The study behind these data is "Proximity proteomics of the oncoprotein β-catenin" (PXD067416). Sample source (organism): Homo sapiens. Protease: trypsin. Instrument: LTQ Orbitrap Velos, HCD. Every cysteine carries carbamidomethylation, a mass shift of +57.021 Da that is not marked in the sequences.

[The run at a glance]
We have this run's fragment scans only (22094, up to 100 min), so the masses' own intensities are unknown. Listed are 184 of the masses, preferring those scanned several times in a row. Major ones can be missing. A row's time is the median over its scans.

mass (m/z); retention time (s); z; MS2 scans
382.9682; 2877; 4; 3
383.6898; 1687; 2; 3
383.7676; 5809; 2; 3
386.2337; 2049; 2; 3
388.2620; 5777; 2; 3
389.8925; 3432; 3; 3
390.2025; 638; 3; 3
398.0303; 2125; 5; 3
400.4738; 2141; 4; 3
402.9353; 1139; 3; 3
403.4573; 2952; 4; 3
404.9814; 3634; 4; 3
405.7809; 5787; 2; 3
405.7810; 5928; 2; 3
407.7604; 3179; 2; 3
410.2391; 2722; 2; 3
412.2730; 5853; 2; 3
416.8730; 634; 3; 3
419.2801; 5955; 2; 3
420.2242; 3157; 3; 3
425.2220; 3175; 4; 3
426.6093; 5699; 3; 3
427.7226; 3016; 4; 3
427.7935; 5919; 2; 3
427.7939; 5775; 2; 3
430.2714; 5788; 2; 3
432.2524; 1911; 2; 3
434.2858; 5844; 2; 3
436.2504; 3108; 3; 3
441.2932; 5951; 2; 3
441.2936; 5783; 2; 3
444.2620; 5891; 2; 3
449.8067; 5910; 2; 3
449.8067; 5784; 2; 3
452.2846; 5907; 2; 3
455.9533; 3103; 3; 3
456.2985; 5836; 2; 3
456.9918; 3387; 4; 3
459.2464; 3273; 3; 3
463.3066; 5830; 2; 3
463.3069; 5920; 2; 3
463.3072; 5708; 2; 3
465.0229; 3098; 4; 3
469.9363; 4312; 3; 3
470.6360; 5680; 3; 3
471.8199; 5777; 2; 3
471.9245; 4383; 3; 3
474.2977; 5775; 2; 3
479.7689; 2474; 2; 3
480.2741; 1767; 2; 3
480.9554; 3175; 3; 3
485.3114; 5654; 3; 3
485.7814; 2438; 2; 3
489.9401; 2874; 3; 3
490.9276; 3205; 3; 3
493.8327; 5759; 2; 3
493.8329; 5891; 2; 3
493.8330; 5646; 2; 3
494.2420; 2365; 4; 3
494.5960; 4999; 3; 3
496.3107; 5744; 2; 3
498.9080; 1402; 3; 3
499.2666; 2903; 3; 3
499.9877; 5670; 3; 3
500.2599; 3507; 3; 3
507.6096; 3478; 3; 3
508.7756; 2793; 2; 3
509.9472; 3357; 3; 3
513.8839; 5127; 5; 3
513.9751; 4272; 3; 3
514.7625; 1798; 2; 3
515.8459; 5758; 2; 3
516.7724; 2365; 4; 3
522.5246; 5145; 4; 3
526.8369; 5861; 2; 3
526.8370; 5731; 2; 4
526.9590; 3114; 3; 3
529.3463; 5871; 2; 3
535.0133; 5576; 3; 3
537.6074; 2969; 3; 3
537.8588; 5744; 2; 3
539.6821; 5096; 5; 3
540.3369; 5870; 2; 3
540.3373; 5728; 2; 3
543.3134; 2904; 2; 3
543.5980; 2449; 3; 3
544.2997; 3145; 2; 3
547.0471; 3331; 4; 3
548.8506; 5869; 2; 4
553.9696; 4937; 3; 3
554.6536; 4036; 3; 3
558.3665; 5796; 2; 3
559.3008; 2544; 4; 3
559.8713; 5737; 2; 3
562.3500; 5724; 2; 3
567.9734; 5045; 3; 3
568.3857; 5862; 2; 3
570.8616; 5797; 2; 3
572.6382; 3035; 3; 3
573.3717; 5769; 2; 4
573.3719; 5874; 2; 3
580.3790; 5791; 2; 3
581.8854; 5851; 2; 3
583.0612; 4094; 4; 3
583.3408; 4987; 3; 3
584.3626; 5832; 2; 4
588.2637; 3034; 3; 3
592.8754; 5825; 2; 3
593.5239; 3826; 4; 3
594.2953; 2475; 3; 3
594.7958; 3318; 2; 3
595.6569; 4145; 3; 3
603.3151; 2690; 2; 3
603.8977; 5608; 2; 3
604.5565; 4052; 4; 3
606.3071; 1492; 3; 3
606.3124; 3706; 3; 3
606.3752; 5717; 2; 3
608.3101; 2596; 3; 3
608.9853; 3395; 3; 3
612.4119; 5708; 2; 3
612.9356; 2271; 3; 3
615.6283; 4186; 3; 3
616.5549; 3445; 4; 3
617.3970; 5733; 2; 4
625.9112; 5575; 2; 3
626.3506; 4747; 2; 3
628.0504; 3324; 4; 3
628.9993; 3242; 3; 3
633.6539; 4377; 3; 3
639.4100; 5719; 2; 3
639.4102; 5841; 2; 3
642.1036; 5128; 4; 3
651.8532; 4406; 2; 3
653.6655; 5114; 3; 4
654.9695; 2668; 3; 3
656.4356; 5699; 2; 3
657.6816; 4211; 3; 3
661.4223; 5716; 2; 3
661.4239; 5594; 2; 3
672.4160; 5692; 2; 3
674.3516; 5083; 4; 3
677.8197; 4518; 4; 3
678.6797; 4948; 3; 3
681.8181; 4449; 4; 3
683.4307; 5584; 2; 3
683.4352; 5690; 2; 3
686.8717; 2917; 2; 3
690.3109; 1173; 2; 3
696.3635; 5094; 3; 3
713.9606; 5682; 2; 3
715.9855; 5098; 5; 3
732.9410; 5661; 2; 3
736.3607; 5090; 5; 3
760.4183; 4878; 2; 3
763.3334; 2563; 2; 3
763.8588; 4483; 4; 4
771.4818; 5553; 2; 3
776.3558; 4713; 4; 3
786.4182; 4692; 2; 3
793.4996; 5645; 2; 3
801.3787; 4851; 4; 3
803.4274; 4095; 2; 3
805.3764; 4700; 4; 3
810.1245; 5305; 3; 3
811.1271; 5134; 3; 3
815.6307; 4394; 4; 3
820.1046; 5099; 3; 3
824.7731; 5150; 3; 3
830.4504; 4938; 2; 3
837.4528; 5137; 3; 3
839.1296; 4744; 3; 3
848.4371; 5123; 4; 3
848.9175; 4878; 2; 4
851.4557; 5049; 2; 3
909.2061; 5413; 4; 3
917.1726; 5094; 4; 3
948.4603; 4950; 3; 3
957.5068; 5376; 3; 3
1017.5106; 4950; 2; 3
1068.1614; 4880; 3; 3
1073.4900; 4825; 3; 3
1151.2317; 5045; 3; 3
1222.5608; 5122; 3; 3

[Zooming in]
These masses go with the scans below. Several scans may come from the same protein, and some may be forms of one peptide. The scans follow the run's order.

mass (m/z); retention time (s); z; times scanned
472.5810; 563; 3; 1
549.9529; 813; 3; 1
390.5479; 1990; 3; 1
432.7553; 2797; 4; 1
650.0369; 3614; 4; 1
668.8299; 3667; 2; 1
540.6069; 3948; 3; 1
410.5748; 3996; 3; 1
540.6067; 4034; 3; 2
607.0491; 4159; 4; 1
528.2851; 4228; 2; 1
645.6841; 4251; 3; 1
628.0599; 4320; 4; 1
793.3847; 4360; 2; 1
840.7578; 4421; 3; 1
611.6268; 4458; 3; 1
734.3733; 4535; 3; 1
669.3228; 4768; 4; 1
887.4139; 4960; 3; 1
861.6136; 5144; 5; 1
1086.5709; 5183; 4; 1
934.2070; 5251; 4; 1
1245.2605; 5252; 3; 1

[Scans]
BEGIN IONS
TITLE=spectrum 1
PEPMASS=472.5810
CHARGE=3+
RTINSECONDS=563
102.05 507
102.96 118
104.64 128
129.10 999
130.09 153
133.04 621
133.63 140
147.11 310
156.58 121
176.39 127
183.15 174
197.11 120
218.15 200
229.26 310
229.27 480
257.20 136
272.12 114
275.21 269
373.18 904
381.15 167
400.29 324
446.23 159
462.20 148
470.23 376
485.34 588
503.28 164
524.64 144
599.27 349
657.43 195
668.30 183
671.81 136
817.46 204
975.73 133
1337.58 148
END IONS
Peak assignments: y1 (147.11) | y2 (275.21) | y4 (485.34) | y6 (657.43) | y7 (817.46) | b3 (373.18) | b4 (470.23) | b5 (599.27) | y1-18 (129.10) | y1-17 (130.09) | y2-18 (257.20) | E immonium (102.05) | C(cam) immonium (133.04)
Best candidate: RTDPECTAPIKK
Estimated confidence: high, 99%
Protein: Cap-specific mRNA (nucleoside-2'-O-)-methyltransferase 1 (CMTR1, Q8N1G2)

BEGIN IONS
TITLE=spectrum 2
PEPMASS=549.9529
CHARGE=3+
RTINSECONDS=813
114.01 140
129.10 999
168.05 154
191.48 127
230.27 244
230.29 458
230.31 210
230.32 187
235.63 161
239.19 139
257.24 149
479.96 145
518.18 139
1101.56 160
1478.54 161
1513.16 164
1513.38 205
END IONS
Peak assignments: b2^2 (129.10) | b9 (1101.56)
Best candidate: KKTNELEEELSAEK
Estimated confidence: low, 60%
Protein: Cortactin-binding protein 2 (CTTNBP2, Q8WZ74), if the peptide is right

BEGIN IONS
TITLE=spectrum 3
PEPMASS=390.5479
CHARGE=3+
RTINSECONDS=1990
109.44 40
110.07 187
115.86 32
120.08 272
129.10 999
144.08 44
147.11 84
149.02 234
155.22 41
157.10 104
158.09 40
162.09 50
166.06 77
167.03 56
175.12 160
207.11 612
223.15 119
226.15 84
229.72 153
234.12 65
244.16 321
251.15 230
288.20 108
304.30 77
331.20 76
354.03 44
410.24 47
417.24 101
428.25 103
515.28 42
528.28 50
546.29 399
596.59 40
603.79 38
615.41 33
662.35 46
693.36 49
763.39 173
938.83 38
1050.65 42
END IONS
Peak assignments: y1 (147.11) | y2 (244.16) | y3 (331.20) | y4 (428.25) | y5 (515.28) | y6 (662.35) | y7 (763.39) | b2 (157.10) | y2-18 (226.15) | y4-18 (410.24) | a2 (129.10) | int LH-28 (223.15) | int LH (251.15) | H immonium (110.07) | F immonium (120.08)
Best candidate: GVLHTFSPSPK
Estimated confidence: high, 99%
Protein: Transcriptional repressor p66-alpha (GATAD2A, Q86YP4)

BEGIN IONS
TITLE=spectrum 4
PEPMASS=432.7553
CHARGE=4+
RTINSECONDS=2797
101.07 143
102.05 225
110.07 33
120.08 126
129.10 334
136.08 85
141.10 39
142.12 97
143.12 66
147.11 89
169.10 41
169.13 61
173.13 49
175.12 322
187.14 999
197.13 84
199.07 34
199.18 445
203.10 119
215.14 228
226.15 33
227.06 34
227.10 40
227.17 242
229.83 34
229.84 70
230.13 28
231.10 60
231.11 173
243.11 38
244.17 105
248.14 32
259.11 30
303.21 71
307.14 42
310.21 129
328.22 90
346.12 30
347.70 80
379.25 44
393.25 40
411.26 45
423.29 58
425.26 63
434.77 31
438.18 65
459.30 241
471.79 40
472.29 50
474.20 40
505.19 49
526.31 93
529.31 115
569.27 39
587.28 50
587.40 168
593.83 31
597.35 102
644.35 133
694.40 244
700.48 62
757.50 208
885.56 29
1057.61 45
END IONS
Peak assignments: y1 (175.12) | y10 (1057.61) | y10^2 (529.31) | b2 (203.10) | Q immonium (101.07) | E immonium (102.05)
Best candidate: TTLQKVGKEVAELVGR
Estimated confidence: low, 45%
Protein: NLR family member X1 (NLRX1, Q86UT6), if the peptide is right
Probable second peptide in the scan: QFESLPATHIR, 3+, precursor 433.57. Ions: y3 (425.26) | y4 (526.31) | y5 (597.35) | y6 (694.40)

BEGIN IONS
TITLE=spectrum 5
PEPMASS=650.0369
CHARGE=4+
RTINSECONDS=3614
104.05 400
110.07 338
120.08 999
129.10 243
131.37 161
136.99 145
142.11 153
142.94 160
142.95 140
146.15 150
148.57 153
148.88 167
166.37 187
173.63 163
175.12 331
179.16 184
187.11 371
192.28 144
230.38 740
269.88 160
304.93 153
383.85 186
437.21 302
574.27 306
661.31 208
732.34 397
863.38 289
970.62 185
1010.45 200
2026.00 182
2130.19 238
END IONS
Peak assignments: y1 (175.12) | y3 (437.21) | y4 (574.27) | y5 (661.31) | y6 (732.34) | y7 (863.38) | y8 (1010.45) | M immonium (104.05) | H immonium (110.07) | F immonium (120.08)
Best candidate: LRRECPSDECGAGVFMASHFDR
Estimated confidence: fairly high, 90%
Protein: Ubiquitin-ribosomal protein eS31 fusion protein (RPS27A, P62979)

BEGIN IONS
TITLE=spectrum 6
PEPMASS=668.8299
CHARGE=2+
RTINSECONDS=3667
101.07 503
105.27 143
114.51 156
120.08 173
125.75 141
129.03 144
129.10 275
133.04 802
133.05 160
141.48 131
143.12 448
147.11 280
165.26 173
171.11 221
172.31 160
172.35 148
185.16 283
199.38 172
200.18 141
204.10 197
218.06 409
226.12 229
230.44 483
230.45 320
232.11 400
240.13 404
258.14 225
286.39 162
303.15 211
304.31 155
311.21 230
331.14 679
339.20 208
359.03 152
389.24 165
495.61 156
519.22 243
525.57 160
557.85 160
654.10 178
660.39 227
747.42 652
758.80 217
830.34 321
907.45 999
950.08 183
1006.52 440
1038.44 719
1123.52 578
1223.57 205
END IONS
Peak assignments: y1 (147.11) | y3 (389.24) | y6 (660.39) | y7 (747.42) | y8 (907.45) | y9 (1006.52) | y11 (1223.57) | b2 (171.11) | b3 (331.14) | y1-18 (129.10) | y2-18 (258.14) | a2 (143.12) | a3 (303.15) | C(cam) immonium (133.04)
Best candidate: LGCVCSSLALEK
Estimated confidence: high, 99%
Protein: MAX gene-associated protein (MGA, Q8IWI9)

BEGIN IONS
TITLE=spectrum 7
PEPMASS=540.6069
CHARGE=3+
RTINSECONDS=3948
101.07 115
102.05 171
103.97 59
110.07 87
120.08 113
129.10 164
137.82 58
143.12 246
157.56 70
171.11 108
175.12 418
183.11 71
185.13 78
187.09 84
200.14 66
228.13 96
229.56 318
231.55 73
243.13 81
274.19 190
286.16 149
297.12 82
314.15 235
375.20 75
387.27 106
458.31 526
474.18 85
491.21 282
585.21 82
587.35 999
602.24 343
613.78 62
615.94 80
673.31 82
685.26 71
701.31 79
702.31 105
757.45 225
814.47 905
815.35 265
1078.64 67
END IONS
Peak assignments: y1 (175.12) | y2 (274.19) | y3 (387.27) | y4 (458.31) | y5 (587.35) | E immonium (102.05)
Best candidate: DRTCRACLEALVR
Estimated confidence: fairly high, 90%
Protein: Leucine-rich repeat-containing protein 14B (LRRC14B, A6NHZ5)

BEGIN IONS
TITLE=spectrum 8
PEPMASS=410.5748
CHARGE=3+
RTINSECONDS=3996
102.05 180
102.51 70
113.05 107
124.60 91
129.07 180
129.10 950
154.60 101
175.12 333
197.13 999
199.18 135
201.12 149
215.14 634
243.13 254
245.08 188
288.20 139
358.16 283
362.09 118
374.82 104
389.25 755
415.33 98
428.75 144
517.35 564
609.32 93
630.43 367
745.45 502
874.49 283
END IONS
Peak assignments: y1 (175.12) | y2 (288.20) | y3 (389.25) | y4 (517.35) | y5 (630.43) | y6 (745.45) | y7 (874.49) | b2 (243.13) | y7-18^2 (428.75) | a1 (102.05) | a2 (215.14) | int ED (245.08) | int IED (358.16)
Best candidate: ELIEDLKTLR
Estimated confidence: high, 99%
Protein: MAX gene-associated protein (MGA, Q8IWI9)

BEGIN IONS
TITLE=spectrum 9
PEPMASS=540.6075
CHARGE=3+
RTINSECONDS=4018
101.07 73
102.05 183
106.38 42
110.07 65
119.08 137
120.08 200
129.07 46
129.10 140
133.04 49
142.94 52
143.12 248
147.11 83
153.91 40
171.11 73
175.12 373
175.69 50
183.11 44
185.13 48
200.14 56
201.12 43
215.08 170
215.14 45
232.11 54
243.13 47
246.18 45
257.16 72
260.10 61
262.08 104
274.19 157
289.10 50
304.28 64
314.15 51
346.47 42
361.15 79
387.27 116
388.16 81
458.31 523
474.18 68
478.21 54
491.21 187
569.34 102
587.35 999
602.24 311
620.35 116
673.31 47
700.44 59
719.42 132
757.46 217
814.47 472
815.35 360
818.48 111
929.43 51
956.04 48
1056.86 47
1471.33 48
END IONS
Same precursor as scan 7. Recurring here: that scan's y1, y2, y3, y4 and y5.
Peak assignments: y1 (175.12) | y2 (274.19) | y3 (387.27) | y4 (458.31) | y5 (587.35) | y6 (700.44) | y2-17 (257.16) | y5-18 (569.34) | E immonium (102.05) | C(cam) immonium (133.04)
Best candidate: DRTCRACLEALVR
Estimated confidence: high, 99%
Protein: Leucine-rich repeat-containing protein 14B (LRRC14B, A6NHZ5)

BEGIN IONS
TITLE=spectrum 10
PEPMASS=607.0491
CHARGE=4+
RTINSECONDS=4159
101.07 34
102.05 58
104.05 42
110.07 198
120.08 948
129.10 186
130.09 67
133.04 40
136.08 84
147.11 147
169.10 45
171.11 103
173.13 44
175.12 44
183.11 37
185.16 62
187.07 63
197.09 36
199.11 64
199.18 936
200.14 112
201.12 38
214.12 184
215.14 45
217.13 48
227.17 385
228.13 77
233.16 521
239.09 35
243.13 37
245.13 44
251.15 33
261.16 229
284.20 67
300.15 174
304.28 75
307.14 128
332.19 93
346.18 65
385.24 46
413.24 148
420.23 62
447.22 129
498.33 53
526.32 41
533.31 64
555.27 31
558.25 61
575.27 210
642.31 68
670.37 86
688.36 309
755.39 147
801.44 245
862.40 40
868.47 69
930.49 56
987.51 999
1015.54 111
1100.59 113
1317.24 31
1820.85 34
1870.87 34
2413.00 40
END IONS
Peak assignments: y1 (147.11) | y2 (307.14) | y3 (420.23) | y4 (533.31) | y5 (670.37) | y15^2 (862.40) | y15^3 (575.27) | b2 (261.16) | y1-18 (129.10) | y1-17 (130.09) | a2 (233.16) | H immonium (110.07) | F immonium (120.08) | C(cam) immonium (133.04)
Best candidate: FLVNLDPSHCSNNGTVHLICK
Estimated confidence: fairly high, 90%
Protein: Mediator of RNA polymerase II transcription subunit 15 (MED15, Q96RN5)

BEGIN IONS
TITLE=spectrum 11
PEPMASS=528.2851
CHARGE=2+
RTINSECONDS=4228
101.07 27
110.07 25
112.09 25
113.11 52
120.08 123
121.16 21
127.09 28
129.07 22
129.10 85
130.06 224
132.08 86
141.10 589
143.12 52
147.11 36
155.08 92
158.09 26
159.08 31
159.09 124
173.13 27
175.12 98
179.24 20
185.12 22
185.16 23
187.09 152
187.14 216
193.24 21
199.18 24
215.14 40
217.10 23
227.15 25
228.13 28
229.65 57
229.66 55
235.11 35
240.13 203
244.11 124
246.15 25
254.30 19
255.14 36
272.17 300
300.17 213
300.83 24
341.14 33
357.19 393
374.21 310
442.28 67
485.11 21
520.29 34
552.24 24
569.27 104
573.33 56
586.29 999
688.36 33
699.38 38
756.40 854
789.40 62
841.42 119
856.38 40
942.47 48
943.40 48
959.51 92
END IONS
Peak assignments: y1 (175.12) | y2 (246.15) | y3 (374.21) | y5 (586.29) | y6 (699.38) | y7 (756.40) | y8 (942.47) | b2 (300.17) | b3 (357.19) | y1-17 (158.09) | y5-17 (569.27) | a2 (272.17) | int WG (244.11) | int PDQ (341.14) | Q immonium (101.07) | R-17 immonium (112.09) | W immonium (159.09)
Best candidate: LWGIPDQAR
Estimated confidence: high, 99%
Protein: Cap-specific mRNA (nucleoside-2'-O-)-methyltransferase 1 (CMTR1, Q8N1G2)

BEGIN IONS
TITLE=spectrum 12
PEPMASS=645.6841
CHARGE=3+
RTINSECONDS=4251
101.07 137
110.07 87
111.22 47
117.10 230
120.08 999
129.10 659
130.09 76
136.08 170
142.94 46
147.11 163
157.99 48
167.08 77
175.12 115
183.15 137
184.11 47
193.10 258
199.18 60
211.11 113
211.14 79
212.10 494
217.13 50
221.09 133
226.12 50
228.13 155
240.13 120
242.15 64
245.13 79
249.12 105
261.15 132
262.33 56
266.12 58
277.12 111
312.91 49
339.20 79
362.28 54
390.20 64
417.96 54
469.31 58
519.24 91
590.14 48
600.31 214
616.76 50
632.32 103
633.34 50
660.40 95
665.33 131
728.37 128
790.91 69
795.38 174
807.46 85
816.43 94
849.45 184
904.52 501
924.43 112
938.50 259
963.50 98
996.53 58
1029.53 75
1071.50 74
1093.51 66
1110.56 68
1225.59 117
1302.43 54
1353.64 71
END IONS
Peak assignments: y1 (147.11) | y2 (261.15) | y7 (816.43) | y8 (963.50) | y9 (1110.56) | y10 (1225.59) | b2 (228.13) | b4 (469.31) | y1-18 (129.10) | y1-17 (130.09) | b2-17 (211.11) | b3-17 (339.20) | b7-18 (807.46) | Q immonium (101.07) | F immonium (120.08)
Best candidate: VQKLLQDFFNGRDLNK
Estimated confidence: high, 99%
Protein: Heat shock 70 kDa protein 1A (HSPA1A, P0DMV8)

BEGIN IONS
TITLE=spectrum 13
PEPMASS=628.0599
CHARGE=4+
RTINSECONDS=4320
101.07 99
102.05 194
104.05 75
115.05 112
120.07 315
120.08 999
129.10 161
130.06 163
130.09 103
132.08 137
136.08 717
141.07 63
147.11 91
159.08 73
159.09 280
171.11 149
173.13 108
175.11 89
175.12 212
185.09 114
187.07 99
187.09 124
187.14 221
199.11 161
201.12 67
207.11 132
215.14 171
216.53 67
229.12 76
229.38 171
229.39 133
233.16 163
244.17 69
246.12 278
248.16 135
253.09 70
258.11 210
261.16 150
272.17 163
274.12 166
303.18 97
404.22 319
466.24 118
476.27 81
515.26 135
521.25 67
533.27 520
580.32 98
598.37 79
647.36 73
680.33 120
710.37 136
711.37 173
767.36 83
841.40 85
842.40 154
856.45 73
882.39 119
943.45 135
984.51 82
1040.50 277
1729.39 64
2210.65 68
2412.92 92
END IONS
Peak assignments: y1 (175.12) | y2 (303.18) | y3 (404.22) | y4 (533.27) | y5 (680.33) | y6 (767.36) | y7 (882.39) | b2 (261.16) | y4-18 (515.26) | a2 (233.16) | Q immonium (101.07) | E immonium (102.05) | F immonium (120.08)
Best candidate: LFLDHDKTLQTDSIDSFETQR
Estimated confidence: fairly high, 90%
Protein: Retinoblastoma-associated protein (RB1, P06400)

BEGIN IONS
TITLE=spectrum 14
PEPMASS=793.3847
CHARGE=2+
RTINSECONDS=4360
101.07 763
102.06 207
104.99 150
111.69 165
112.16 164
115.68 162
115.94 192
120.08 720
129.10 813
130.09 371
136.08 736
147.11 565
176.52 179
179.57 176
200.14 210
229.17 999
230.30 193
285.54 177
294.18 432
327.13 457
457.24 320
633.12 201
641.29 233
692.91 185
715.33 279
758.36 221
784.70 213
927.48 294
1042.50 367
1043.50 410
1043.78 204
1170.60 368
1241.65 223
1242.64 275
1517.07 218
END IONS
Peak assignments: y1 (147.11) | y2 (294.18) | y3 (457.24) | y5 (715.33) | y7 (927.48) | y8 (1042.50) | y9 (1170.60) | y10 (1241.65) | b7 (758.36) | y1-18 (129.10) | y1-17 (130.09) | b3-18 (327.13) | b6-18 (641.29) | a1 (102.06) | int AK (200.14) | Q immonium (101.07) | F immonium (120.08) | Y immonium (136.08) | y8+i (1043.50)
Best candidate: ESQAKDVIEEYFK
Estimated confidence: fairly high, 90%
Protein: Small ribosomal subunit protein eS12 (RPS12, P25398)

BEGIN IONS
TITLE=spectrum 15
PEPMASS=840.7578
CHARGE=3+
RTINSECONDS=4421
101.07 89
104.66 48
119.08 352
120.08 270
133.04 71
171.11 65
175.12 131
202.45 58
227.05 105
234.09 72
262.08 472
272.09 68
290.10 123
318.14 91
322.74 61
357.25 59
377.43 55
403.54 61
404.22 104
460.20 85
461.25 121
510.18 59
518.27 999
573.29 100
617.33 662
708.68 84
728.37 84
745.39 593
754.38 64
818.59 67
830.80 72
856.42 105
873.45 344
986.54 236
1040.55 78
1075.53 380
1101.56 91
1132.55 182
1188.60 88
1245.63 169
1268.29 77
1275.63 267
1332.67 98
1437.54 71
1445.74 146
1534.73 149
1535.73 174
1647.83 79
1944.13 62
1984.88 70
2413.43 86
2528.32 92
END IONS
Peak assignments: y1 (175.12) | y4 (404.22) | y5 (461.25) | y6 (518.27) | y7 (617.33) | y8 (745.39) | y9 (873.45) | y10 (986.54) | y11 (1101.56) | y12 (1188.60) | y13 (1275.63) | y15 (1445.74) | b2 (262.08) | b9 (1075.53) | b10 (1132.55) | b11 (1245.63) | b12 (1332.67) | b14 (1534.73) | b15 (1647.83) | y8-17 (728.37) | y9-17 (856.42) | a2 (234.09) | int IG (171.11) | int SSD-18 (272.09) | int SSD (290.10) | Q immonium (101.07) | F immonium (120.08) | C(cam) immonium (133.04) | b14+i (1535.73)
Best candidate: TCFSPNRVIGLSSDLQQVGGASAR
Estimated confidence: high, 99%
Protein: Eukaryotic translation initiation factor 3 subunit F (EIF3F, O00303)

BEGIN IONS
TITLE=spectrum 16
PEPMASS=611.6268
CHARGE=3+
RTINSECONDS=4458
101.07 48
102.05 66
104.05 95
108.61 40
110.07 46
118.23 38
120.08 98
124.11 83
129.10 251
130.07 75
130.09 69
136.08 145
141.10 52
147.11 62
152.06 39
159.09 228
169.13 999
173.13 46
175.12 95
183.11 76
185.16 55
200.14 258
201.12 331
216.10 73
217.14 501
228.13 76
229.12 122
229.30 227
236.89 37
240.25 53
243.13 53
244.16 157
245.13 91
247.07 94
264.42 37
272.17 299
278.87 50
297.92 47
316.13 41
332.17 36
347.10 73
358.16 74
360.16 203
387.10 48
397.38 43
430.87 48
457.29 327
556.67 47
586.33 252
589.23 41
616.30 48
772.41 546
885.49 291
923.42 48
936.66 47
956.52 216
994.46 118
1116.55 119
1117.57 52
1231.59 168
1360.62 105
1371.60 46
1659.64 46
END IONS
Peak assignments: y1 (175.12) | y2 (272.17) | y4 (457.29) | y5 (586.33) | y6 (772.41) | y7 (885.49) | y8 (956.52) | y9 (1116.55) | y10 (1231.59) | y10^2 (616.30) | y11 (1360.62) | b2 (245.13) | b3 (360.16) | a2 (217.14) | a3 (332.17) | int DL-28 (201.12) | int DL (229.12) | int LE (243.13) | int MD (247.07) | int WE (316.13) | int DCA (347.10) | int DLE (358.16) | E immonium (102.05) | M immonium (104.05) | W immonium (159.09)
Best candidate: LMDLEDCALWEGKPR
Estimated confidence: high, 99%
Protein: MAX gene-associated protein (MGA, Q8IWI9)

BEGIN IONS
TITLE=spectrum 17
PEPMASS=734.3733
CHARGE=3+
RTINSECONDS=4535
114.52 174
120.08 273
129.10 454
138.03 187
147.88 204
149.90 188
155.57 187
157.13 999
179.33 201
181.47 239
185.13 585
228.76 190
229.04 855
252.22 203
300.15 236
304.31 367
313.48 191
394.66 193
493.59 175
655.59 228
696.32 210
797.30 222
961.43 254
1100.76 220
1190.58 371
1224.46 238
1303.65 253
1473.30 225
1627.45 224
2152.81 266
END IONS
Peak assignments: y8 (961.43) | y10 (1190.58) | y11 (1303.65) | b2 (185.13) | b3 (300.15) | b7-18 (696.32) | a2 (157.13)
Best candidate: ALDEGDIALLKTYGQSTYSR
Estimated confidence: fairly high, 90%
Protein: 26S proteasome regulatory subunit 7 (PSMC2, P35998)

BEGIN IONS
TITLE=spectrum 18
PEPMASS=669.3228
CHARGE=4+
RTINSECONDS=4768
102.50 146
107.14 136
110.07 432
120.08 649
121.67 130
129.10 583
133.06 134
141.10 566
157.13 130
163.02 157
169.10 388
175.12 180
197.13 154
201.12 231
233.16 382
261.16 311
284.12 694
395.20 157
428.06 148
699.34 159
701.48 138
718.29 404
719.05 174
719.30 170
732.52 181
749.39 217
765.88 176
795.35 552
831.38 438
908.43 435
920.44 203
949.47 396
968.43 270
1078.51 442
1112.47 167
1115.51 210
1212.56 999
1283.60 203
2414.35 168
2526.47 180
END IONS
Peak assignments: y1 (175.12) | y3 (395.20) | y5 (718.29) | y6 (831.38) | y7 (968.43) | y8 (1115.51) | y9 (1212.56) | y10 (1283.60) | b7 (795.35) | b8 (908.43) | int PA-28 (141.10) | int PA (169.10) | int SI (201.12) | int PAD (284.12) | H immonium (110.07) | F immonium (120.08)
Best candidate: TKDSTFDLPADSIAPFHICYYGR
Estimated confidence: fairly high, 90%
Protein: Cap-specific mRNA (nucleoside-2'-O-)-methyltransferase 1 (CMTR1, Q8N1G2)

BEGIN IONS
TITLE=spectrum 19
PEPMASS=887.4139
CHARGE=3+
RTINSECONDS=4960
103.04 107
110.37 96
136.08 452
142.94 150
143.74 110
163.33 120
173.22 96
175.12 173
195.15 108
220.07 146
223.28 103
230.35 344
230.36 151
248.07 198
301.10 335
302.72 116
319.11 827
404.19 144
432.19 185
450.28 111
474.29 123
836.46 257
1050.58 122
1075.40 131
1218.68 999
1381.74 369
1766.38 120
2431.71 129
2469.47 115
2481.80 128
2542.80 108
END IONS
Peak assignments: y1 (175.12) | y3 (450.28) | y7 (836.46) | y9 (1050.58) | y11 (1218.68) | y12 (1381.74) | b2 (248.07) | b3 (319.11) | b4 (432.19) | b3-18 (301.10) | a2 (220.07) | a4 (404.19) | Y immonium (136.08)
Best candidate: CSAIWSEDGCIYPATIASIDFKR
Estimated confidence: fairly high, 90%
Protein: Survival motor neuron protein (SMN1, Q16637)

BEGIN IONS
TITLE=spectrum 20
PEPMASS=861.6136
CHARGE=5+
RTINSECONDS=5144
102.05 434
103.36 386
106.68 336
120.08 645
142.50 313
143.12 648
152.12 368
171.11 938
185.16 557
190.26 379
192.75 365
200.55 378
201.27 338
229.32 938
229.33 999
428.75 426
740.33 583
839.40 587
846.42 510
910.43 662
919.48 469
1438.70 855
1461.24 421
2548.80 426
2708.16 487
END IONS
Peak assignments: y6 (740.33) | y7 (839.40) | y8 (910.43) | b27^2 (1461.24) | a2 (185.16) | E immonium (102.05) | F immonium (120.08)
Best candidate: VIGTLLGTVDKHSVEVTNCFSVPHNESEDEVAVDMEFAK at M+1
Estimated confidence: low, 45%
Other candidates: VIGTLLGTVDKHSVEVTN[+0.9840]CFSVPHNESEDEVAVDMEFAK, very low, 5%; VIGTLLGTVDKHSVEVTNCFSVPHN[+0.9840]ESEDEVAVDMEFAK, very low, 5%
Protein: Eukaryotic translation initiation factor 3 subunit F (EIF3F, O00303), if the peptide is right

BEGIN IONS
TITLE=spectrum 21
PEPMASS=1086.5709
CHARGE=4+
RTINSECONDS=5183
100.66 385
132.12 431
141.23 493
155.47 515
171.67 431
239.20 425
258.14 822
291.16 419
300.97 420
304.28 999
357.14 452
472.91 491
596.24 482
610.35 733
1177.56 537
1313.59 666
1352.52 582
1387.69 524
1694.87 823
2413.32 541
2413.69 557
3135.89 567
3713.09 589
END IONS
Peak assignments: none made
Best candidate: no peptide assigned

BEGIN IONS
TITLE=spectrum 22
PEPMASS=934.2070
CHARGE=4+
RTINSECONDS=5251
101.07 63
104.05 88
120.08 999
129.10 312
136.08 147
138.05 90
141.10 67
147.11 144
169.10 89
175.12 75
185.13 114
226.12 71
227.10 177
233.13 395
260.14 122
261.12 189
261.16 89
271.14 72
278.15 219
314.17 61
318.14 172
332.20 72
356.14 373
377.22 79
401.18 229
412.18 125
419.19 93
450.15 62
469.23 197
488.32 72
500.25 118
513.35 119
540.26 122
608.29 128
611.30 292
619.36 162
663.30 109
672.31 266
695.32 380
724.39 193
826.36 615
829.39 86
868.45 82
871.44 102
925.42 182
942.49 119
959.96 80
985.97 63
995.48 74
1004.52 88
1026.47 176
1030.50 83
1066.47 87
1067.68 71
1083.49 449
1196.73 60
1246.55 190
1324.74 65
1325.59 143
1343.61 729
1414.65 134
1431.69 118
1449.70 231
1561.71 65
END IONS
Peak assignments: y1 (147.11) | y2 (278.15) | y3 (377.22) | y5 (608.29) | y6 (695.32) | y7 (826.36) | y8 (925.42) | y9 (1026.47) | y10 (1083.49) | y11 (1246.55) | y12 (1343.61) | y12^2 (672.31) | y13 (1414.65) | y14 (1561.71) | b2 (260.14) | b5 (619.36) | b9 (1004.52) | b14 (1449.70) | b20^2 (1030.50) | y1-18 (129.10) | y2-17 (261.12) | y10-17 (1066.47) | y12-18 (1325.59) | y12-18^2 (663.30) | b14-18 (1431.69) | b16-18^2 (829.39) | b19-18^2 (985.97) | int AP-28 (141.10) | int AP (169.10) | int LA (185.13) | int PE (227.10) | int IF (261.16) | int VGN (271.14) | int ELA (314.17) | int PYG (318.14) | int ALF (332.20) | int PEE (356.14) | int PYGT (419.19) | int MSCA (450.15) | int PEEL (469.23) | int KIFV (488.32) | int PEELA (540.26) | int PEELAA (611.30) | M immonium (104.05) | F immonium (120.08) | Y immonium (136.08)
Best candidate: MKIFVGNVDGADTTPEELAALFAPYGTVMSCAVMK
Estimated confidence: high, 99%
Protein: RNA-binding protein 14 (RBM14, Q96PK6)

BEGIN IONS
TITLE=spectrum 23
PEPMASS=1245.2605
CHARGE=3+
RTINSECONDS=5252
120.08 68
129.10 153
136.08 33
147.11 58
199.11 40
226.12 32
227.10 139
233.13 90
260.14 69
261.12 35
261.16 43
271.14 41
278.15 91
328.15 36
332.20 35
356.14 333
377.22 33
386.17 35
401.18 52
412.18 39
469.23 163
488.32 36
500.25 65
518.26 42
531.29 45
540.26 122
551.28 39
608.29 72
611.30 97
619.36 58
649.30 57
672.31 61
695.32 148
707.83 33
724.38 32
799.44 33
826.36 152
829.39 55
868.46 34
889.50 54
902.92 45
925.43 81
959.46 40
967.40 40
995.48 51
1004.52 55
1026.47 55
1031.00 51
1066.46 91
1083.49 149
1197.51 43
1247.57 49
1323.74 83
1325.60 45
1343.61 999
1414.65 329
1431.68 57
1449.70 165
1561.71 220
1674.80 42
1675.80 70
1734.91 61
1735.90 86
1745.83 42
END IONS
Same neutral mass as scan 22, at another charge and at about the same time. The peaks in common include that scan's y7, y8, y9, y10, y12, y12^2, y13 and y14.
Peak assignments: y1 (147.11) | y2 (278.15) | y3 (377.22) | y5 (608.29) | y6 (695.32) | y7 (826.36) | y8 (925.43) | y9 (1026.47) | y10 (1083.49) | y12 (1343.61) | y12^2 (672.31) | y13 (1414.65) | y13^2 (707.83) | y14 (1561.71) | y15 (1674.80) | y16 (1745.83) | b2 (260.14) | b5 (619.36) | b8 (889.50) | b9 (1004.52) | b14 (1449.70) | b16 (1675.80) | b17^2 (902.92) | b18^2 (959.46) | y1-18 (129.10) | y2-17 (261.12) | y10-17 (1066.46) | y12-18 (1325.60) | b14-18 (1431.68) | b16-18^2 (829.39) | int TP (199.11) | int PE (227.10) | int IF (261.16) | int VGN (271.14) | int TPE (328.15) | int ALF (332.20) | int PEE (356.14) | int GNVD (386.17) | int PEEL (469.23) | int KIFV (488.32) | int PYGTV (518.26) | int PEELA (540.26) | int PEELAA (611.30) | int PYGTVM (649.30) | F immonium (120.08) | Y immonium (136.08)
Best candidate: MKIFVGNVDGADTTPEELAALFAPYGTVMSCAVMK
Estimated confidence: fairly high, 90%
Protein: RNA-binding protein 14 (RBM14, Q96PK6)

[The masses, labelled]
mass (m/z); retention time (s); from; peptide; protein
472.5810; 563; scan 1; RTDPECTAPIKK; CMTR1
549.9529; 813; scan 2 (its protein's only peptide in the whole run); KKTNELEEELSAEK (uncertain); CTTNBP2, if the peptide is right (rests on one peptide)
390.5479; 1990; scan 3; GVLHTFSPSPK; GATAD2A
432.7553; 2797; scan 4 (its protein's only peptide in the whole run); TTLQKVGKEVAELVGR (only a guess); NLRX1, if the peptide is right (rests on one peptide)
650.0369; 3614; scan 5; LRRECPSDECGAGVFMASHFDR; RPS27A
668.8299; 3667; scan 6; LGCVCSSLALEK; MGA
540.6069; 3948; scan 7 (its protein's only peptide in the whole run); DRTCRACLEALVR; LRRC14B (rests on one peptide)
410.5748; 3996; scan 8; ELIEDLKTLR; MGA
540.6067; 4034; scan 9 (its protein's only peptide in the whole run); DRTCRACLEALVR; LRRC14B (rests on one peptide)
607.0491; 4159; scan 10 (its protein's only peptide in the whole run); FLVNLDPSHCSNNGTVHLICK; MED15 (rests on one peptide)
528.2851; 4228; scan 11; LWGIPDQAR; CMTR1
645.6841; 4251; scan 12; VQKLLQDFFNGRDLNK; HSPA1A
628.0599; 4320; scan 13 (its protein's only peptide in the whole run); LFLDHDKTLQTDSIDSFETQR; RB1 (rests on one peptide)
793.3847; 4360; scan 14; ESQAKDVIEEYFK; RPS12
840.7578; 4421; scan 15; TCFSPNRVIGLSSDLQQVGGASAR; EIF3F
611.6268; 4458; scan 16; LMDLEDCALWEGKPR; MGA
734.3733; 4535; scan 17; ALDEGDIALLKTYGQSTYSR; PSMC2
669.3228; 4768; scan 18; TKDSTFDLPADSIAPFHICYYGR; CMTR1
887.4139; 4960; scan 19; CSAIWSEDGCIYPATIASIDFKR; SMN1
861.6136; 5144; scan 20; VIGTLLGTVDKHSVEVTNCFSVPHNESEDEVAVDMEFAK at M+1 (only a guess); EIF3F, if the peptide is right
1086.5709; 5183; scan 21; unknown; -
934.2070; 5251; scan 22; MKIFVGNVDGADTTPEELAALFAPYGTVMSCAVMK; RBM14
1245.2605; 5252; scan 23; MKIFVGNVDGADTTPEELAALFAPYGTVMSCAVMK; RBM14

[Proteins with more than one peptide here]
- Scans 1, 11 and 18: 3 peptides of Cap-specific mRNA (nucleoside-2'-O-)-methyltransferase 1 (CMTR1, Q8N1G2). These scans cover residues 4-15, 538-546 and 776-798 of its 835 residues.
- Scans 6, 8 and 16: 3 peptides of MAX gene-associated protein (MGA, Q8IWI9). These scans cover residues 709-718, 995-1009 and 1054-1065 of its 3065 residues.